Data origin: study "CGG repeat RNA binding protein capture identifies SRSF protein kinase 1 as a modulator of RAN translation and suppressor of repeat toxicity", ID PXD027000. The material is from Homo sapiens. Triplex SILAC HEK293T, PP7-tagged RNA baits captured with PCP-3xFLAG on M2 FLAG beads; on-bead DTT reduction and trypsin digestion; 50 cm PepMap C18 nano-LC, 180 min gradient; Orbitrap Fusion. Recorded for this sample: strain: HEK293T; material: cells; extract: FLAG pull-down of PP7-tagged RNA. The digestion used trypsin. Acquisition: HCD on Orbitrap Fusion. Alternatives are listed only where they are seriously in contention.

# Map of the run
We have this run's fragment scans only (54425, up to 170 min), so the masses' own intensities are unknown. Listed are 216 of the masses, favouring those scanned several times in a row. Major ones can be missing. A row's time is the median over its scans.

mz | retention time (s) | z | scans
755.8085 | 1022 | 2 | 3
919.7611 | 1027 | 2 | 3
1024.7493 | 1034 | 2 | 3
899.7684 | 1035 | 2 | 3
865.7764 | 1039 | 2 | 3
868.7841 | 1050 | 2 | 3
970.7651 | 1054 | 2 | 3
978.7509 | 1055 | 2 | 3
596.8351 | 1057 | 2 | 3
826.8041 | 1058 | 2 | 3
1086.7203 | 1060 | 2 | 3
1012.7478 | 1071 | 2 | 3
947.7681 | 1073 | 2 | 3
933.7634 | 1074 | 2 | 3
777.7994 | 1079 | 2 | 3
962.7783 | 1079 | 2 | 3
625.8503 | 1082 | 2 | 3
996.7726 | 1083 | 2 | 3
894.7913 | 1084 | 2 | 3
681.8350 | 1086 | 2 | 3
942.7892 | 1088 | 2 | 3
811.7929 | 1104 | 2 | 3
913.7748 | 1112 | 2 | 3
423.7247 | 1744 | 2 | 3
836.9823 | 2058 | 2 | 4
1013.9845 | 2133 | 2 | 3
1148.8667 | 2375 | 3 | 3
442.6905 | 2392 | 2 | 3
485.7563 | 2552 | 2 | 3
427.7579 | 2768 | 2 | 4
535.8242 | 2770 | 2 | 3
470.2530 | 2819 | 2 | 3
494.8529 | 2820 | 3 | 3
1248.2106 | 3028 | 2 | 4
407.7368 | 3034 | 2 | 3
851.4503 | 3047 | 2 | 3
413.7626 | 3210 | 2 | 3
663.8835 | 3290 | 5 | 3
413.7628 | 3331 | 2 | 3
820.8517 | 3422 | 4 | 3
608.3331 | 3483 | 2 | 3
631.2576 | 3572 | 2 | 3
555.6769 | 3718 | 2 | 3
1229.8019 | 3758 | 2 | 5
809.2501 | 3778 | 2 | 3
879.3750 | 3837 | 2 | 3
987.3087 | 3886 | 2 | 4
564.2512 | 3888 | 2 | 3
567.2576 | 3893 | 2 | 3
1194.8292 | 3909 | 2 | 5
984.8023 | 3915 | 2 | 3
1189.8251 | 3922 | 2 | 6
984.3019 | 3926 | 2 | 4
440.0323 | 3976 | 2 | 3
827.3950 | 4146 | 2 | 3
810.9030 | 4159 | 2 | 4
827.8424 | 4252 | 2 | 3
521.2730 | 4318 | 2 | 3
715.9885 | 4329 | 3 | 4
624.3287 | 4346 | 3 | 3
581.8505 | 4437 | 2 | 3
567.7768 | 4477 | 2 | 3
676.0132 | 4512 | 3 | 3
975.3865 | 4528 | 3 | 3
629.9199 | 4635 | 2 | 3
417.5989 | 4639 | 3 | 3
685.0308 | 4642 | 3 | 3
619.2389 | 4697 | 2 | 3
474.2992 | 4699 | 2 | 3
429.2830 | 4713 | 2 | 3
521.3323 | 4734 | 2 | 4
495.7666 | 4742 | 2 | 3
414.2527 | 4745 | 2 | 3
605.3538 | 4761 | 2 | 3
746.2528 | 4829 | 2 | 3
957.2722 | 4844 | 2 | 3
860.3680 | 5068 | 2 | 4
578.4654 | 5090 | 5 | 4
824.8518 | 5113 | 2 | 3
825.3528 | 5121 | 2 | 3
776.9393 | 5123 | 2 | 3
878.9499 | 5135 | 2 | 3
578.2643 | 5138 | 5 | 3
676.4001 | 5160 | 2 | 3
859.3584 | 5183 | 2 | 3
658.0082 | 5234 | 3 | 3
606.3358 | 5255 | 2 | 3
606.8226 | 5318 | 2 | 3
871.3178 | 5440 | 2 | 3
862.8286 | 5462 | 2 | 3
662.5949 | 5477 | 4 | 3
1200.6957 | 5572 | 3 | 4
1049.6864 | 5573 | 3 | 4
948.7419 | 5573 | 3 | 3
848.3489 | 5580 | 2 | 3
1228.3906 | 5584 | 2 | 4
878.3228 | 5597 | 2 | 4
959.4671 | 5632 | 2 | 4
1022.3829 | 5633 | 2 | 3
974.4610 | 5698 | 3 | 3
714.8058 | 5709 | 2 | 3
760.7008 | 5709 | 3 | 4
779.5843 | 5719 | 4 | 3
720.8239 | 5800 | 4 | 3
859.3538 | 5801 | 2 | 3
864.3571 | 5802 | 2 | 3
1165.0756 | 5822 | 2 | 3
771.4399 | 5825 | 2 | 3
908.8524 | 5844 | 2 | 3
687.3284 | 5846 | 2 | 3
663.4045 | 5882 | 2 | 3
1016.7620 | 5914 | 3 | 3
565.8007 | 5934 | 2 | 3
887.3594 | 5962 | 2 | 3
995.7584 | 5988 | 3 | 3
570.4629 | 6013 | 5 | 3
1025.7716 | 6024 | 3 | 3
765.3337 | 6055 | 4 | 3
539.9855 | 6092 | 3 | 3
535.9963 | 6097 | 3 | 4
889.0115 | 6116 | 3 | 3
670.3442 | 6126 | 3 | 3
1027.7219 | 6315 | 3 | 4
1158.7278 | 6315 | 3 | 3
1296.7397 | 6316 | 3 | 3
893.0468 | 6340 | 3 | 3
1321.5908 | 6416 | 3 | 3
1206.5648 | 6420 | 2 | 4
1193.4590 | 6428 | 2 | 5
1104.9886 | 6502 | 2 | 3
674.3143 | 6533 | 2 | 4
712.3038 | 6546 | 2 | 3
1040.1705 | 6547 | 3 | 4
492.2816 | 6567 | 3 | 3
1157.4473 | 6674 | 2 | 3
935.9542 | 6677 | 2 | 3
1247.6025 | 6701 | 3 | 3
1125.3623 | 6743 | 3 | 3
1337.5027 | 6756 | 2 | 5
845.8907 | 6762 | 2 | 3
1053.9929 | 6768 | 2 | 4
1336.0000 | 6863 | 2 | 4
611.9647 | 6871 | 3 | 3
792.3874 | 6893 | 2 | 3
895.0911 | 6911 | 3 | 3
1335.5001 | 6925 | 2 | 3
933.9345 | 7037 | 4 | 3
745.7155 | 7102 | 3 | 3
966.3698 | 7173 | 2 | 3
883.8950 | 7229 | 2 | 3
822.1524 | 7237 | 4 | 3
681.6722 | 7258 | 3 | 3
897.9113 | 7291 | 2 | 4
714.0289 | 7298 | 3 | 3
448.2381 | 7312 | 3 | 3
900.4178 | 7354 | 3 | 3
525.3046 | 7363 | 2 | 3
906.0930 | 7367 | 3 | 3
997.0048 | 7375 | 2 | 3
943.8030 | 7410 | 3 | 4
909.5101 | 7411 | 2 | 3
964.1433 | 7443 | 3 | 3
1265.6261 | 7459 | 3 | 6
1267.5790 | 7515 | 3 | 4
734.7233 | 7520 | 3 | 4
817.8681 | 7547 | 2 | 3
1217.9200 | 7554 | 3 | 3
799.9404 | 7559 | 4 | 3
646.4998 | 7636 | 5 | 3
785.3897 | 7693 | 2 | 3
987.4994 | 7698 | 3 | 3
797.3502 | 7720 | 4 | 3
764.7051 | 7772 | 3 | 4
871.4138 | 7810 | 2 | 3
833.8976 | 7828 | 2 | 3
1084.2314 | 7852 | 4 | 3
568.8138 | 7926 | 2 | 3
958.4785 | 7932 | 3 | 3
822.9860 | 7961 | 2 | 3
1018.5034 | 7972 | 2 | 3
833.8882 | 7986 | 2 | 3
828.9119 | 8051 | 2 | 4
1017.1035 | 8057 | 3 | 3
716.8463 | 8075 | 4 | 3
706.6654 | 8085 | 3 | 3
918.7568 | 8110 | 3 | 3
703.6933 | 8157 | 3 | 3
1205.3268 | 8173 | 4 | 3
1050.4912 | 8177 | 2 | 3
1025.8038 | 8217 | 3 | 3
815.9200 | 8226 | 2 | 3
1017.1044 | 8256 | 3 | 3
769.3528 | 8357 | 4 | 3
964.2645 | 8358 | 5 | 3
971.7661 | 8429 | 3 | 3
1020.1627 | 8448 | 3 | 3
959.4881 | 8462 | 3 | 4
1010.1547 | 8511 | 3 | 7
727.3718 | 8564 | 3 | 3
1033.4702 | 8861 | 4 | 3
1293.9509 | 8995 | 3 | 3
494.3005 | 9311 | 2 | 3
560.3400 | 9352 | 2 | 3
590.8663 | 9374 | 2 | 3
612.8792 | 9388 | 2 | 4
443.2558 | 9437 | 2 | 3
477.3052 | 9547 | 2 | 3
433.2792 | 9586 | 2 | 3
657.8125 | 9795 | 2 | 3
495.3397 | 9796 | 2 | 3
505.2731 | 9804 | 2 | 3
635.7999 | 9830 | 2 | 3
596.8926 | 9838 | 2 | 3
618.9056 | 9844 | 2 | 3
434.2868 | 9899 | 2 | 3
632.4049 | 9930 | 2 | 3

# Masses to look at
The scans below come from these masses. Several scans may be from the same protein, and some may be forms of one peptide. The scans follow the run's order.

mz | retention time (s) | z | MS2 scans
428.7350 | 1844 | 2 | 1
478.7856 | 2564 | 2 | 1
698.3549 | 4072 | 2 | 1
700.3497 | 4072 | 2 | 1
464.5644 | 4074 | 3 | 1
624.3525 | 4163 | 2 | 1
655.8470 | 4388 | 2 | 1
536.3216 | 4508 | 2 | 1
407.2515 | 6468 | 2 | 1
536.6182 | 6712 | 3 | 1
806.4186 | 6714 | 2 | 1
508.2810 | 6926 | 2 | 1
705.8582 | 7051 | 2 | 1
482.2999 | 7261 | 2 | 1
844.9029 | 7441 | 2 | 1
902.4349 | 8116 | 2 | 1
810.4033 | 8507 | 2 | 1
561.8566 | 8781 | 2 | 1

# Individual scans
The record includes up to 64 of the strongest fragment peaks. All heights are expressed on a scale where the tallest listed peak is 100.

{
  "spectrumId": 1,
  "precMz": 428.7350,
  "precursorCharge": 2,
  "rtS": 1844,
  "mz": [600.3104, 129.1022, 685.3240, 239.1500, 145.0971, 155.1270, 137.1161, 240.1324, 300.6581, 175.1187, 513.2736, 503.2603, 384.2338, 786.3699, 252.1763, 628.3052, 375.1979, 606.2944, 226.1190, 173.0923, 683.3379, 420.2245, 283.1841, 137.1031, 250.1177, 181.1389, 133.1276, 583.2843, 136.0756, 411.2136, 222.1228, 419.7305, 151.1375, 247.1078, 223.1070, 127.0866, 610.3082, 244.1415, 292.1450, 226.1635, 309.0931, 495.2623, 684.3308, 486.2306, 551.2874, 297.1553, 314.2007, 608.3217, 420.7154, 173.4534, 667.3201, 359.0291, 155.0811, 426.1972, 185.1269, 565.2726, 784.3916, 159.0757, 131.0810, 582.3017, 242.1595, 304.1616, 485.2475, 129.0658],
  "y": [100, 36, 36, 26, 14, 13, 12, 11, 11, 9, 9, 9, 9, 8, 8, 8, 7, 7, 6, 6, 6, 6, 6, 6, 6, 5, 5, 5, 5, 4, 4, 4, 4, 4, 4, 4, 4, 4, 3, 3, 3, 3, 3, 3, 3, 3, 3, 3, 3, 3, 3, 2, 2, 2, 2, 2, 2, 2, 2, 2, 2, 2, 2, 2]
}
Putative peptide: QKPQAER (confidence 0.99)
Protein: Elongation factor 1-gamma (EEF1G, P26641)
Annotated peaks: 600.31 [y5+], 239.15 [b2-H2O+], 240.13 [b2-NH3+], 300.66 [y5++], 175.12 [y1+], 503.26 [y4+], 375.20 [y3+], 226.12 [int(PQ)], 420.22 [prec-NH3++], 583.28 [y5-NH3+], 419.73 [prec-H2O++], 292.15 [y5-NH3++], 486.23 [y4-NH3+], 297.16 [int(PQA)], 426.20 [int(PQAE)], 582.30 [y5-H2O+], 304.16 [y2+], 485.25 [y4-H2O+]

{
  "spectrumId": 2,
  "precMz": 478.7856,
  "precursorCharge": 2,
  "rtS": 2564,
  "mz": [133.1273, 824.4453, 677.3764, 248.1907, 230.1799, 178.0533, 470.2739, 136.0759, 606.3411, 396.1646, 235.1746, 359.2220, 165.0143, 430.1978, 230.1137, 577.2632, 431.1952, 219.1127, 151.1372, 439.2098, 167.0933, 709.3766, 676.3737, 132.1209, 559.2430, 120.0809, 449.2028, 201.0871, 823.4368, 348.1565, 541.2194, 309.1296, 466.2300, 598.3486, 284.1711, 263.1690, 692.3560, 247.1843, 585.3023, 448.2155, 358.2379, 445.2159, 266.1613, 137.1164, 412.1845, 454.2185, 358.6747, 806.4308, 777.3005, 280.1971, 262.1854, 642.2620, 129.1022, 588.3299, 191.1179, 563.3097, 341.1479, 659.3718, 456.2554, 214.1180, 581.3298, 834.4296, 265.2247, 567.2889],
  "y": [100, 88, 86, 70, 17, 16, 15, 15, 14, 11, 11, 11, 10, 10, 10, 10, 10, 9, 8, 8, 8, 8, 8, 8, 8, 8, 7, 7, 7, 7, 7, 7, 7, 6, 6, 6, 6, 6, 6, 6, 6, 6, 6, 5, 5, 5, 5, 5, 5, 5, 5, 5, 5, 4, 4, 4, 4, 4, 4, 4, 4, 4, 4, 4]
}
Putative peptide: K[+4.0251]FAETQPK[+4.0251] (confidence 0.99)
Protein: Elongation factor 1-gamma (EEF1G, P26641)
Annotated peaks: 133.13 [y1-H2O+], 824.45 [y7+], 677.38 [y6+], 248.19 [y2+], 230.18 [y2-H2O+], 470.27 [prec-NH3++], 606.34 [y5+], 359.22 [y3-NH3+], 230.11 [int(TQ)], 219.11 [int(FA)], 151.14 [y1+], 709.38 [b6+], 120.08 [imm. F], 449.20 [int(FAET)], 201.09 [int(AE)], 348.16 [int(FAE)], 263.17 [b2-NH3+], 692.36 [b6-NH3+], 358.24 [y3-H2O+], 806.43 [b7+], 280.20 [b2+], 262.19 [b2-H2O+], 588.33 [y5-H2O+], 191.12 [int(FA-CO)], 563.31 [b5-H2O+], 659.37 [y6-H2O+], 581.33 [b5+]

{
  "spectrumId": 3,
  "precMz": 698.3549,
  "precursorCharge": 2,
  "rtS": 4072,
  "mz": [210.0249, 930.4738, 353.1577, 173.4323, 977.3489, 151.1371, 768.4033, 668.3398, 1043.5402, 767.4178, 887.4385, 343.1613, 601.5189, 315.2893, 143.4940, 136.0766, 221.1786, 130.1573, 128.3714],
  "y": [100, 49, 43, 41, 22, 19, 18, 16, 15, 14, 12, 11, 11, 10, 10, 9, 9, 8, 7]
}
Putative peptide: TNHIYVSSDDIK[+4.0251] (confidence 0.90)
Protein: Pre-mRNA-processing-splicing factor 8 (PRPF8, Q6P2Q9)
Annotated peaks: 930.47 [y8+], 353.16 [b3+], 151.14 [y1+], 668.34 [y6+], 1043.54 [y9+], 767.42 [y7+], 136.08 [imm. Y]

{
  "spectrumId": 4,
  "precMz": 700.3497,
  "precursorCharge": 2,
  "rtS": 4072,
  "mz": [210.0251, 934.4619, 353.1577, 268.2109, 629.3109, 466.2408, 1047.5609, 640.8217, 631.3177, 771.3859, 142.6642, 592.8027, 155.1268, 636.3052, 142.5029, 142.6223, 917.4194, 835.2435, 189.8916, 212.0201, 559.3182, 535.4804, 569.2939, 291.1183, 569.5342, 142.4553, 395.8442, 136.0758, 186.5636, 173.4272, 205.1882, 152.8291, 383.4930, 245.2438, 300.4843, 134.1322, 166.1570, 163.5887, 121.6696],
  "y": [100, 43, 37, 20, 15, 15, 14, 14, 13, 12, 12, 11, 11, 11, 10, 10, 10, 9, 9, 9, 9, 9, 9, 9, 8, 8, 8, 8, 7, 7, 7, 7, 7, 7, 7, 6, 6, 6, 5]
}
Against scan 3, this peptide measures about 3.99 Da heavier. Recurring here: scan 3's b3+. Moved by the same mass: that scan's y1+ to 155.13, y8+ to 934.46.
Putative peptide: TNHIYVSSDDIK[+8.0142] (confidence 0.99)
Protein: Pre-mRNA-processing-splicing factor 8 (PRPF8, Q6P2Q9)
Annotated peaks: 934.46 [y8+], 353.16 [b3+], 268.21 [y2+], 629.31 [b5+], 466.24 [b4+], 1047.56 [y9+], 640.82 [y11-H2O++], 771.39 [y7+], 592.80 [y10++], 155.13 [y1+], 917.42 [y8-NH3+], 136.08 [imm. Y]

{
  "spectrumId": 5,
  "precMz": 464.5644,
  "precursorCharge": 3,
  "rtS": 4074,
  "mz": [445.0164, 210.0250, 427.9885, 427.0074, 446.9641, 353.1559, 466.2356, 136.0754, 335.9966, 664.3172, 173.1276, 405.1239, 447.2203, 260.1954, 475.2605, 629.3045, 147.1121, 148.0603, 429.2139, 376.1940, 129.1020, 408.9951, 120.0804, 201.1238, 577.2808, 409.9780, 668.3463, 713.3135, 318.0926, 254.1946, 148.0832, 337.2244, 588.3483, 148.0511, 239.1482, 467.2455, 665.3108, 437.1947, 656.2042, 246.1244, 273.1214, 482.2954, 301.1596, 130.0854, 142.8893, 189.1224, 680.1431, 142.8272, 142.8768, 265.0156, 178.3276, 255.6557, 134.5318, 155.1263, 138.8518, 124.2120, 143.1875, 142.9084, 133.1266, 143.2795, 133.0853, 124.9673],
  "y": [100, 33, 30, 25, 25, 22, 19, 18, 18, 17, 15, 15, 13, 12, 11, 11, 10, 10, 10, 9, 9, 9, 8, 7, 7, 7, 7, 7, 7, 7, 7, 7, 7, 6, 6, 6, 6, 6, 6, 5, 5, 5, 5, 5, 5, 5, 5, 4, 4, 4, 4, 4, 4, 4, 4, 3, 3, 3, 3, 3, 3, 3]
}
Compared with scan 3, the neutral mass is about 4.02 Da lighter. Shared peaks include that scan's b3+. Shifted by that mass: that scan's y1+ to 147.11, y6+ to 664.32.
Putative peptide: TNHIYVSSDDIK (confidence 0.99)
Protein: Pre-mRNA-processing-splicing factor 8 (PRPF8, Q6P2Q9)
Annotated peaks: 353.16 [b3+], 466.24 [b4+], 136.08 [imm. Y], 664.32 [y6+], 260.20 [y2+], 629.30 [b5+], 147.11 [y1+], 129.10 [y1-H2O+], 577.28 [y5+], 130.09 [y1-NH3+]

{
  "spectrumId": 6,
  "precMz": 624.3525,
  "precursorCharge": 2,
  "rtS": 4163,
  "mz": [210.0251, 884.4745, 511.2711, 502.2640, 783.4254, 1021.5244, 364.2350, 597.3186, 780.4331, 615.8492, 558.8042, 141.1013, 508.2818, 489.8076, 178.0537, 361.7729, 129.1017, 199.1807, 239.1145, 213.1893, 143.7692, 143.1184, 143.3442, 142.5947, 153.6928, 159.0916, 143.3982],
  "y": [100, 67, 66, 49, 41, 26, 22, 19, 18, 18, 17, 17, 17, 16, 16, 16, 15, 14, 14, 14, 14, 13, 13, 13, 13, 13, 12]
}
Putative peptide: IIHTSVWAGQK[+8.0142] (confidence 0.75); or none of these (confidence 0.25)
Protein: Pre-mRNA-processing-splicing factor 8 (PRPF8, Q6P2Q9), if the peptide is right
Annotated peaks: 884.47 [y8+], 511.27 [y9++], 502.26 [y9-H2O++], 783.43 [y7+], 1021.52 [y9+], 364.24 [b3+], 597.32 [y5+], 615.85 [prec-NH3++], 558.80 [y10-H2O++], 199.18 [a2+], 239.11 [int(HT)], 159.09 [imm. W]

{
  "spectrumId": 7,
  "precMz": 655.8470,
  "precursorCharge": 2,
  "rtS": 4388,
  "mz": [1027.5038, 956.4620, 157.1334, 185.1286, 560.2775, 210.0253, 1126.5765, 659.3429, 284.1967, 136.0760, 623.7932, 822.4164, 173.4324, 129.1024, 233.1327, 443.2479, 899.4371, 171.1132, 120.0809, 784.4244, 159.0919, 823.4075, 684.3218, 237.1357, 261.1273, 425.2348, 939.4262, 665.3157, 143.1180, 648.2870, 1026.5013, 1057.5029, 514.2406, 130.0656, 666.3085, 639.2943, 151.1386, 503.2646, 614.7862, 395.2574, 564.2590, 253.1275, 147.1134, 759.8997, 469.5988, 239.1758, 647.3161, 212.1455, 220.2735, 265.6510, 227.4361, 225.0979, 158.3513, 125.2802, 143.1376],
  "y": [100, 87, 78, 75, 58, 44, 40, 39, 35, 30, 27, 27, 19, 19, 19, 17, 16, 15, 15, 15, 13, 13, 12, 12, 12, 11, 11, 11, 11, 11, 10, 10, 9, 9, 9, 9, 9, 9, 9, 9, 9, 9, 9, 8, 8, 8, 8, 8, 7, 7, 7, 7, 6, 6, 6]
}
Putative peptide: AIVAGDQNVEYK[+4.0251] (confidence 0.99)
Protein: Four and a half LIM domains protein 1 (FHL1, Q13642)
Annotated peaks: 1027.50 [y9+], 956.46 [y8+], 157.13 [a2+], 185.13 [b2+], 1126.58 [y10+], 284.20 [b3+], 136.08 [imm. Y], 443.25 [y3+], 899.44 [y7+], 171.11 [int(VA)], 784.42 [y6+], 425.23 [y3-H2O+], 939.43 [y8-NH3+], 143.12 [int(VA-CO)], 151.14 [y1+]

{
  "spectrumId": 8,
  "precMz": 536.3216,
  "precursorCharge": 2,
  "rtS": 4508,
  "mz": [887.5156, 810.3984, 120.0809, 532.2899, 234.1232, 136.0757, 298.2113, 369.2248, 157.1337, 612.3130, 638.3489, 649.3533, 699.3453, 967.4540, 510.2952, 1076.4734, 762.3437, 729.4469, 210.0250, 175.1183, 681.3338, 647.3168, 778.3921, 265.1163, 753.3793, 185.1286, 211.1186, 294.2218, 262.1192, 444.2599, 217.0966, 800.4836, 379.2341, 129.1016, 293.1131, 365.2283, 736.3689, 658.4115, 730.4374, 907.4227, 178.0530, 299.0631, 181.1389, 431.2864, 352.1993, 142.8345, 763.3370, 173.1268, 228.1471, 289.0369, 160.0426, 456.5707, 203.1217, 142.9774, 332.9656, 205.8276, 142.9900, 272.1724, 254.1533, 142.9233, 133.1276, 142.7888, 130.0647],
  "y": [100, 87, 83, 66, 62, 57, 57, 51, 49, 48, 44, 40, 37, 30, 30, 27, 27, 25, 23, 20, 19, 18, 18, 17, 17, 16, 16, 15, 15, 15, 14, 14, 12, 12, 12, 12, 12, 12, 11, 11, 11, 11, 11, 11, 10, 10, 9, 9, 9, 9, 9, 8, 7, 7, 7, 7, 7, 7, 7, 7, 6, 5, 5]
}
Putative peptide: AISAANLHLR[+6.0201] (confidence 0.99)
Protein: Pre-mRNA-processing-splicing factor 8 (PRPF8, Q6P2Q9)
Annotated peaks: 887.52 [y8+], 157.13 [a2+], 729.45 [y6+], 185.13 [b2+], 294.22 [y2+], 444.26 [y8++], 800.48 [y7+], 365.23 [y6++], 658.41 [y5+], 181.14 [y1+], 431.29 [y3+], 254.15 [b3-H2O+]

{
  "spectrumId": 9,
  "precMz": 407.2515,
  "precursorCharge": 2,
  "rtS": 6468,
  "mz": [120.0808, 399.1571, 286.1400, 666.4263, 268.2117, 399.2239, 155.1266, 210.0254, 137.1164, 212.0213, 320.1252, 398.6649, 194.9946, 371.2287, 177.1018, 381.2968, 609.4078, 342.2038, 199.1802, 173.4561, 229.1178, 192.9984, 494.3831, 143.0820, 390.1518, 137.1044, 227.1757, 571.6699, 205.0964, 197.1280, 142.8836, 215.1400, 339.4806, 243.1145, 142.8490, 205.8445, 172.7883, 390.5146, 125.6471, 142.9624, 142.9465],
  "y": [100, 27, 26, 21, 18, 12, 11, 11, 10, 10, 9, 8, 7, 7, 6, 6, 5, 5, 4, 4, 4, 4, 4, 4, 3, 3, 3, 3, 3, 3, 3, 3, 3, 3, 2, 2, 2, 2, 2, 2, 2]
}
Putative peptide: FGDLILK[+8.0142] (confidence 0.99)
Protein: Pre-mRNA-processing-splicing factor 8 (PRPF8, Q6P2Q9) (or a close relative)
Annotated peaks: 120.08 [imm. F], 286.14 [int(GDL)], 666.43 [y6+], 268.21 [y2+], 399.22 [int(GDLI)], 155.13 [y1+], 137.12 [y1-H2O+], 320.13 [b3+], 177.10 [a2+], 381.30 [y3+], 609.41 [y5+], 342.20 [int(DLI)], 199.18 [int(LI-CO)], 229.12 [int(DL)], 494.38 [y4+], 227.18 [int(LI)], 205.10 [b2+]

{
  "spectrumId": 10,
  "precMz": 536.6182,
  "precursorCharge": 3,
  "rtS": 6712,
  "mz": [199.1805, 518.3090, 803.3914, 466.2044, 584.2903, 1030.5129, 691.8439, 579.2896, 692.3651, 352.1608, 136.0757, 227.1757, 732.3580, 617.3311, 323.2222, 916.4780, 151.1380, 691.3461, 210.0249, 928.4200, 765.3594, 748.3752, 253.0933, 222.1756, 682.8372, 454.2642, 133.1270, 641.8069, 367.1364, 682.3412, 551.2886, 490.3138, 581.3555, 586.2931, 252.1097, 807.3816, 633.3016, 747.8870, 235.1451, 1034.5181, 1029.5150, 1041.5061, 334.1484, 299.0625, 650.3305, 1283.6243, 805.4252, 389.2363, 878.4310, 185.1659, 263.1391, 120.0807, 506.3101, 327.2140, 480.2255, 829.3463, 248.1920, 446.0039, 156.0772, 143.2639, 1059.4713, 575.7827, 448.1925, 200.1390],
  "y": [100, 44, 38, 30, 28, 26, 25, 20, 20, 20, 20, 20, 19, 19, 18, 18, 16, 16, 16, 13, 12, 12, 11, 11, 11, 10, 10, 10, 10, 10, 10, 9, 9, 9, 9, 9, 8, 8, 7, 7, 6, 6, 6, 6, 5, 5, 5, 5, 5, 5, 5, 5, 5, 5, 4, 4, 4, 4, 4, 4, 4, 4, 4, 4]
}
Putative peptide: LIVDHNIADYMTAK[+4.0251] (confidence 0.99)
Protein: Pre-mRNA-processing-splicing factor 8 (PRPF8, Q6P2Q9)
Annotated peaks: 199.18 [a2+], 803.39 [y7+], 466.20 [int(VDHN)], 584.29 [y10++], 1030.51 [y9+], 691.84 [y12++ isotope], 692.37 [b6+], 352.16 [int(VDH)], 136.08 [imm. Y], 227.18 [b2+], 732.36 [y6+], 617.33 [y5+], 323.22 [y3+], 916.48 [y8+], 151.14 [y1+], 691.35 [y12++], 253.09 [int(DH)], 222.18 [y2+], 682.84 [y12-NH3++], 454.26 [y4+], 133.13 [y1-H2O+], 641.81 [y11++], 367.14 [int(DHN)], 682.34 [y12-H2O++], 252.11 [int(HN)], 633.30 [y11-NH3++], 747.89 [y13++], 575.78 [y10-NH3++]

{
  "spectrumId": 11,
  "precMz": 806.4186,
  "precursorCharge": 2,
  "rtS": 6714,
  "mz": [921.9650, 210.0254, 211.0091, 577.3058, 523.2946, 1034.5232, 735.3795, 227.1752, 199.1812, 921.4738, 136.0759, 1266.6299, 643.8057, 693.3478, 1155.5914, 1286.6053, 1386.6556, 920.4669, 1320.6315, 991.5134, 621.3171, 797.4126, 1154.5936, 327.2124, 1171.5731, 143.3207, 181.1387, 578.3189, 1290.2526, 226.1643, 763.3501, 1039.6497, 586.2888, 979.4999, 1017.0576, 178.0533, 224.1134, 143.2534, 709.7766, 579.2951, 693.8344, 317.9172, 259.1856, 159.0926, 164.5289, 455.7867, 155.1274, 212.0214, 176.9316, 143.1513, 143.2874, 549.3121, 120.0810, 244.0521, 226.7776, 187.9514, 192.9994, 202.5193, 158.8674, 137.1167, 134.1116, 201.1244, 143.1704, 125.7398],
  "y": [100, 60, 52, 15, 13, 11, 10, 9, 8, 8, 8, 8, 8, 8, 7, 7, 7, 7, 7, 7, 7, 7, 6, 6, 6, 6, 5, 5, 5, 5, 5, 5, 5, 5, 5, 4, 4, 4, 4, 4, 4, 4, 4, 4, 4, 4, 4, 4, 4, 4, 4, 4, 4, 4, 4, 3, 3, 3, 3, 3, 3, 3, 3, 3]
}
Against scan 10, this peptide measures about 3.99 Da heavier. Shared peaks include that scan's b2+. Shifted by that mass: scan 10's y1+ to 155.13, y2+ to 226.16, y3+ to 327.21, y5+ to 621.32, y8+ to 920.47.
Putative peptide: LIVDHNIADYMTAK[+8.0142] (confidence 0.99)
Protein: Pre-mRNA-processing-splicing factor 8 (PRPF8, Q6P2Q9)
Annotated peaks: 1034.52 [y9+], 227.18 [b2+], 199.18 [a2+], 136.08 [imm. Y], 643.81 [y11++], 693.35 [y12++], 1155.59 [b10+ isotope], 1286.61 [y11+], 1386.66 [b12+], 920.47 [y8+], 991.51 [b9+], 621.32 [y5+], 797.41 [prec-H2O++], 1154.59 [b10+], 327.21 [y3+], 1171.57 [y10+], 578.32 [b5+], 226.16 [y2+], 586.29 [y10++], 693.83 [b12++], 155.13 [y1+], 137.12 [y1-H2O+]

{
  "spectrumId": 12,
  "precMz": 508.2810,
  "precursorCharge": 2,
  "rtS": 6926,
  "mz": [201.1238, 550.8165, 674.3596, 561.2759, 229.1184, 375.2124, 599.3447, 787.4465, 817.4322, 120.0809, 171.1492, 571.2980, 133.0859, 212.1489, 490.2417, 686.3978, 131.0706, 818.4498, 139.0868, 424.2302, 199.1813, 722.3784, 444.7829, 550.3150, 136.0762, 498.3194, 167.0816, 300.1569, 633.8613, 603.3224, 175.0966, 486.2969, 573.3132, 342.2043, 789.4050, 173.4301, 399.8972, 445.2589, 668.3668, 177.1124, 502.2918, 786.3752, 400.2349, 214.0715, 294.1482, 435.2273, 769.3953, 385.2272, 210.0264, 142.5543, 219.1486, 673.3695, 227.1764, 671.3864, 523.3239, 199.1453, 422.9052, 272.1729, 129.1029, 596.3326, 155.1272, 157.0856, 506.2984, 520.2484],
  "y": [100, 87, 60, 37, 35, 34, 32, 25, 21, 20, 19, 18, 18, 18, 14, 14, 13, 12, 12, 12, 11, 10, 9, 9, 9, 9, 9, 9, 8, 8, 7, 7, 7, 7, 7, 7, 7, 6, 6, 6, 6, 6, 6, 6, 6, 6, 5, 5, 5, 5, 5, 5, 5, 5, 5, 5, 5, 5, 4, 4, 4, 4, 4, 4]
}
Putative peptide: DLILADYGK[+8.0142] (confidence 0.99)
Protein: Pre-mRNA-processing-splicing factor 8 (PRPF8, Q6P2Q9)
Annotated peaks: 201.12 [a2+], 674.36 [y6+], 561.28 [y5+], 229.12 [b2+], 375.21 [y3+], 787.45 [y7+], 212.15 [y2+], 490.24 [y4+], 136.08 [imm. Y], 300.16 [int(LAD)], 342.20 [b3+], 155.13 [y1+]

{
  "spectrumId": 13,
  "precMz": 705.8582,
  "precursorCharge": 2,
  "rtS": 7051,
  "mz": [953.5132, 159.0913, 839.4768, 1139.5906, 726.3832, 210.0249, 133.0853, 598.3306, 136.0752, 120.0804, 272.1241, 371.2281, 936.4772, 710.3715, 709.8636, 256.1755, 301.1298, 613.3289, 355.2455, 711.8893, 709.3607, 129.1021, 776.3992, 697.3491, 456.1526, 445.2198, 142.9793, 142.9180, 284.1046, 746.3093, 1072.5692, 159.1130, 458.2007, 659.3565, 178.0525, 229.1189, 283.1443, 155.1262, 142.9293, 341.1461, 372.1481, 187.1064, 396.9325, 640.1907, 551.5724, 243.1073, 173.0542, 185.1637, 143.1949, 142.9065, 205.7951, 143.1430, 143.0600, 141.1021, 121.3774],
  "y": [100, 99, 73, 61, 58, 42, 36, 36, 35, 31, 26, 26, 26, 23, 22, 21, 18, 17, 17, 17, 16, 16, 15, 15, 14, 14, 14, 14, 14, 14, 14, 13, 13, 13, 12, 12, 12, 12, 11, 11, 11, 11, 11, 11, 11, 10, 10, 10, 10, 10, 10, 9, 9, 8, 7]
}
Putative peptide: DGVWNLQNEVTK[+8.0142] (confidence 0.99)
Protein: Pre-mRNA-processing-splicing factor 8 (PRPF8, Q6P2Q9)
Annotated peaks: 953.51 [y8+], 159.09 [imm. W], 839.48 [y7+], 1139.59 [y9+], 726.38 [y6+], 598.33 [y5+], 272.12 [b3+], 936.48 [y8-NH3+], 256.18 [y2+], 301.13 [int(WN)], 355.25 [y3+], 709.36 [y6-NH3+], 697.35 [prec-NH3++], 458.20 [b4+], 229.12 [int(EV)], 155.13 [y1+], 372.15 [int(QNE)], 243.11 [int(QN)], 173.05 [b2+]

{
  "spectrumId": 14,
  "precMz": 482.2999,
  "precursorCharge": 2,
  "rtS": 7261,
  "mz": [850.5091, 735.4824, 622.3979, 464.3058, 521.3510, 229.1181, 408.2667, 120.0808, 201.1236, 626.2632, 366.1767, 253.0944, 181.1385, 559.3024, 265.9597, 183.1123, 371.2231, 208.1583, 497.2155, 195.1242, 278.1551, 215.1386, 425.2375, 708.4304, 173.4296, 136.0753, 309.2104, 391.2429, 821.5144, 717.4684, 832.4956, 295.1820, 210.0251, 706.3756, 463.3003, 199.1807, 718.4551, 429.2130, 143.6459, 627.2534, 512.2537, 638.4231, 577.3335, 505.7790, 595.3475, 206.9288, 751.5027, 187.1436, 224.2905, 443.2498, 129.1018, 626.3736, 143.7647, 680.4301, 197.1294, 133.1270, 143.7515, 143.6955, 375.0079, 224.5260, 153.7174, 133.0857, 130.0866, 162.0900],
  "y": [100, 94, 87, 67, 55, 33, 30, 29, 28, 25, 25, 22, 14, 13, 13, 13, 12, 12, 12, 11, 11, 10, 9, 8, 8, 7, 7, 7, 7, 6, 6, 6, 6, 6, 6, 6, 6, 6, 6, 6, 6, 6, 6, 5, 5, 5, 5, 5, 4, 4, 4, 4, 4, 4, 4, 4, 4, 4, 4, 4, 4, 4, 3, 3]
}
Putative peptide: IDLTLLNR[+6.0201] (confidence 0.99)
Protein: Pre-mRNA-processing-splicing factor 8 (PRPF8, Q6P2Q9)
Annotated peaks: 850.51 [y7+], 735.48 [y6+], 622.40 [y5+], 521.35 [y4+], 229.12 [b2+], 408.27 [y3+], 201.12 [a2+], 181.14 [y1+], 278.16 [y2-NH3+], 215.14 [int(LT)], 425.24 [b4-H2O+], 391.24 [y3-NH3+], 717.47 [y6-H2O+], 832.50 [y7-H2O+], 295.18 [y2+], 718.46 [y6-NH3+], 187.14 [int(LT-CO)], 443.25 [b4+], 197.13 [int(LT-H2O)]

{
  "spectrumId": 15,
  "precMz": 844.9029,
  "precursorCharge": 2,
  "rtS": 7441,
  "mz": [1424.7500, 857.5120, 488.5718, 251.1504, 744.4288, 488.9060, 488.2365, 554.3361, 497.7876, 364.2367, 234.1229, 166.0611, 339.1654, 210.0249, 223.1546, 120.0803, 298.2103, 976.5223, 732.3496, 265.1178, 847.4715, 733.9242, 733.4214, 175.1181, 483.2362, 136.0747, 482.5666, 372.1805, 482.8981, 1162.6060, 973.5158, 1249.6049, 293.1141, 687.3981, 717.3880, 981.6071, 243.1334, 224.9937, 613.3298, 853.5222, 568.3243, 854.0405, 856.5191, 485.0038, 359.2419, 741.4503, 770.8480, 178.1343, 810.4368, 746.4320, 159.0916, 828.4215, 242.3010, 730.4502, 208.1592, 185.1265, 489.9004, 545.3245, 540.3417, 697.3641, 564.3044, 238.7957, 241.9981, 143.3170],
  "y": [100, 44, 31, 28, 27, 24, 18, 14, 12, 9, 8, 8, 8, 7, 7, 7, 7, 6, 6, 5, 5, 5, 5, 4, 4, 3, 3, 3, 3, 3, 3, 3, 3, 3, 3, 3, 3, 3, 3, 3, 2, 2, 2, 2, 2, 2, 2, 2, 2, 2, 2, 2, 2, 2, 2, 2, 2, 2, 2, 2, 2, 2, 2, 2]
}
Putative peptide: EYFSWEGAFQHVGK[+4.0251] (confidence 0.60); or none of these (confidence 0.40)
Protein: Elongation factor 1-gamma (EEF1G, P26641), if the peptide is right
Annotated peaks: 120.08 [imm. F], 976.52 [y9+], 265.12 [a2+], 847.47 [y8+], 136.07 [imm. Y], 1162.61 [y10+], 1249.60 [y11+], 293.11 [b2+], 159.09 [imm. W], 208.16 [y2+]

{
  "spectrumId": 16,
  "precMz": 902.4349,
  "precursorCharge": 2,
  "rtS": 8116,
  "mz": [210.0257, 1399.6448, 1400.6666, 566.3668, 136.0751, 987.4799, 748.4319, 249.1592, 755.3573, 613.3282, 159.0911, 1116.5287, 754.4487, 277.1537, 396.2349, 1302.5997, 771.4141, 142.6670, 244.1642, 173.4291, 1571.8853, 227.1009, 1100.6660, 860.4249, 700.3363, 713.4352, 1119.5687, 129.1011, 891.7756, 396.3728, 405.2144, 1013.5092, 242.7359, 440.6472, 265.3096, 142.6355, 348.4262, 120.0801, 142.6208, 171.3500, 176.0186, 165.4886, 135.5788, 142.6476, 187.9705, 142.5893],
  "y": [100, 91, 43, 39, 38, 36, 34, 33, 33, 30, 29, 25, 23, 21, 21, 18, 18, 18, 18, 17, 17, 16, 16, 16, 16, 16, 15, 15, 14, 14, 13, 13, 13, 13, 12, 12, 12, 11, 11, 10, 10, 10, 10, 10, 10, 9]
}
Putative peptide: YIQPWESEFIDSQR[+6.0201] (confidence 0.99)
Protein: Pre-mRNA-processing-splicing factor 8 (PRPF8, Q6P2Q9)
Annotated peaks: 1399.64 [y11+], 136.08 [imm. Y], 987.48 [y8+], 249.16 [a2+], 755.36 [y12-H2O++], 159.09 [imm. W], 1116.53 [y9+], 277.15 [b2+], 396.23 [y3+], 1302.60 [y10+], 771.41 [y6+], 700.34 [y11++], 405.21 [b3+], 120.08 [imm. F]

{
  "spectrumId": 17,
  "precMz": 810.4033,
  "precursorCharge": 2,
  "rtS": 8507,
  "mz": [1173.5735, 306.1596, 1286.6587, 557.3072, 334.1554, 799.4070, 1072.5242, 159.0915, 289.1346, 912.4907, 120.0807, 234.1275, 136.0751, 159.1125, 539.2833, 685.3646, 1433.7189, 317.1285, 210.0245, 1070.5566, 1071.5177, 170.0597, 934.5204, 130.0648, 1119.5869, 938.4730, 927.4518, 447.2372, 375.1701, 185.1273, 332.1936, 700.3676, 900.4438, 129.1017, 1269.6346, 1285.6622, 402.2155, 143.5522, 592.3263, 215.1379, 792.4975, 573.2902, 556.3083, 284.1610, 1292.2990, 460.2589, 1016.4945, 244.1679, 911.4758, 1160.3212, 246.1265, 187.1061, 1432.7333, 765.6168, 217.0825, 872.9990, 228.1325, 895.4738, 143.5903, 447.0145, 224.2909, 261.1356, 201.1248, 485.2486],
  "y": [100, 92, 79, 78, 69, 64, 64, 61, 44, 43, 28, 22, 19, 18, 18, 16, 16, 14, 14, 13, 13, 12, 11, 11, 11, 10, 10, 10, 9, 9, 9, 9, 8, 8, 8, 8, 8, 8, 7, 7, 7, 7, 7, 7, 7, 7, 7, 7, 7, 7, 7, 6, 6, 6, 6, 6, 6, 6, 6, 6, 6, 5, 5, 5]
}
Putative peptide: WFLTC[+57.0215]INQPQFR[+10.0083] (confidence 0.99)
Protein: Elongation factor 1-gamma (EEF1G, P26641)
Annotated peaks: 1173.57 [y9+], 306.16 [a2+], 1286.66 [y10+], 557.31 [y4+], 334.16 [b2+], 799.41 [y6+], 1072.52 [y8+], 159.09 [imm. W], 912.49 [y7+], 120.08 [imm. F], 685.36 [y5+], 1433.72 [y11+], 447.24 [b3+], 375.17 [int(LTC[+57.0215])], 185.13 [y1+], 332.19 [y2+], 1269.63 [y10-NH3+], 215.14 [int(LT)], 460.26 [y3+], 228.13 [int(IN)], 895.47 [y7-NH3+]

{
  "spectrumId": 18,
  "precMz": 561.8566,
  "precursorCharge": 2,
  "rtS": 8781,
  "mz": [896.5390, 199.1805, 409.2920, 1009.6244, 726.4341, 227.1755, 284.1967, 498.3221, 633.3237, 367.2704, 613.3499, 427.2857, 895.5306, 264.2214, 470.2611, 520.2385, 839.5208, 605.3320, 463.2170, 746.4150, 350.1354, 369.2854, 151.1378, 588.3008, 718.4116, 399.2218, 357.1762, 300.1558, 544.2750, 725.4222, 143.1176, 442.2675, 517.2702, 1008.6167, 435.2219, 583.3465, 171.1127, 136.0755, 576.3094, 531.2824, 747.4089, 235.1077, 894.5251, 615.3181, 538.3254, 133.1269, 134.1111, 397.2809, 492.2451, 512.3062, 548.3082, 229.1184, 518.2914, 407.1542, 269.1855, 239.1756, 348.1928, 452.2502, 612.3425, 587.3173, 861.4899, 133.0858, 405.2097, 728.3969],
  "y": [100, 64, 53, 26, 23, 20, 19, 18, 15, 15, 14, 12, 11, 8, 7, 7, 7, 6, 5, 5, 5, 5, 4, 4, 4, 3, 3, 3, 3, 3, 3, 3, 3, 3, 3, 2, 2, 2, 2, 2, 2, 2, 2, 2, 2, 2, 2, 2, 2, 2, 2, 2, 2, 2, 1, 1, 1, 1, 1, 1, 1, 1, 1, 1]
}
Putative peptide: ILGLLDAYLK[+4.0251] (confidence 0.99)
Protein: Elongation factor 1-gamma (EEF1G, P26641)
Annotated peaks: 896.54 [y8+], 199.18 [a2+], 1009.62 [y9+], 726.43 [y6+], 227.18 [b2+], 284.20 [b3+], 498.32 [y4+], 613.35 [y5+], 427.29 [y3+], 264.22 [y2+], 839.52 [y7+], 463.22 [int(LDAY)], 350.14 [int(DAY)], 369.29 [a4+], 151.14 [y1+], 399.22 [int(GLLD)], 300.16 [int(LDA)], 143.12 [int(LG-CO)], 171.11 [int(LG)], 136.08 [imm. Y], 235.11 [int(AY)], 133.13 [y1-H2O+], 134.11 [y1-NH3+], 397.28 [b4+], 229.12 [int(LD)], 348.19 [int(AYL)]

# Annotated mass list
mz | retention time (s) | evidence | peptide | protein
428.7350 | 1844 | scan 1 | QKPQAER | EEF1G
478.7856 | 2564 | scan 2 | K[+4.0251]FAETQPK[+4.0251] | EEF1G
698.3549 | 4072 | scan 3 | TNHIYVSSDDIK[+4.0251] | PRPF8
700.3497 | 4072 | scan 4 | TNHIYVSSDDIK[+8.0142] | PRPF8
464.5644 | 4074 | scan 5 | TNHIYVSSDDIK | PRPF8
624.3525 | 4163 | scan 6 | IIHTSVWAGQK[+8.0142] (uncertain) | PRPF8, if the peptide is right
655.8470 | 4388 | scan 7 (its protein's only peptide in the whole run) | AIVAGDQNVEYK[+4.0251] | FHL1 (rests on one peptide)
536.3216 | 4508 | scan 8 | AISAANLHLR[+6.0201] | PRPF8
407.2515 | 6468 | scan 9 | FGDLILK[+8.0142] | PRPF8 (or a close relative)
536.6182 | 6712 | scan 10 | LIVDHNIADYMTAK[+4.0251] | PRPF8
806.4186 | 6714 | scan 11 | LIVDHNIADYMTAK[+8.0142] | PRPF8
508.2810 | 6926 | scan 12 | DLILADYGK[+8.0142] | PRPF8
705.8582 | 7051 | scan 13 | DGVWNLQNEVTK[+8.0142] | PRPF8
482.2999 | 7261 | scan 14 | IDLTLLNR[+6.0201] | PRPF8
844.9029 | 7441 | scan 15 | EYFSWEGAFQHVGK[+4.0251] (uncertain) | EEF1G, if the peptide is right
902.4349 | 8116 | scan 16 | YIQPWESEFIDSQR[+6.0201] | PRPF8
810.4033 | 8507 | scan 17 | WFLTC[+57.0215]INQPQFR[+10.0083] | EEF1G
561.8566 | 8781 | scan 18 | ILGLLDAYLK[+4.0251] | EEF1G

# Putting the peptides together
- Scans 1, 2, 17 and 18: 4 peptides of Elongation factor 1-gamma (EEF1G, P26641). These scans cover residues 138-147, 190-201, 220-227 and 242-248 of its 437 residues. Scan 15 may belong here too.
- Scans 3, 4, 5, 8, 9, 10, 11, 12, 13, 14 and 16: 8 peptides of Pre-mRNA-processing-splicing factor 8 (PRPF8, Q6P2Q9). These scans cover residues 988-995, 999-1012, 1211-1222, 1371-1384, 1902-1908, 1985-1993 and 2077-2098 of its 2335 residues. 1 of the peptides could also come from a close relative. Scan 6 may belong here too.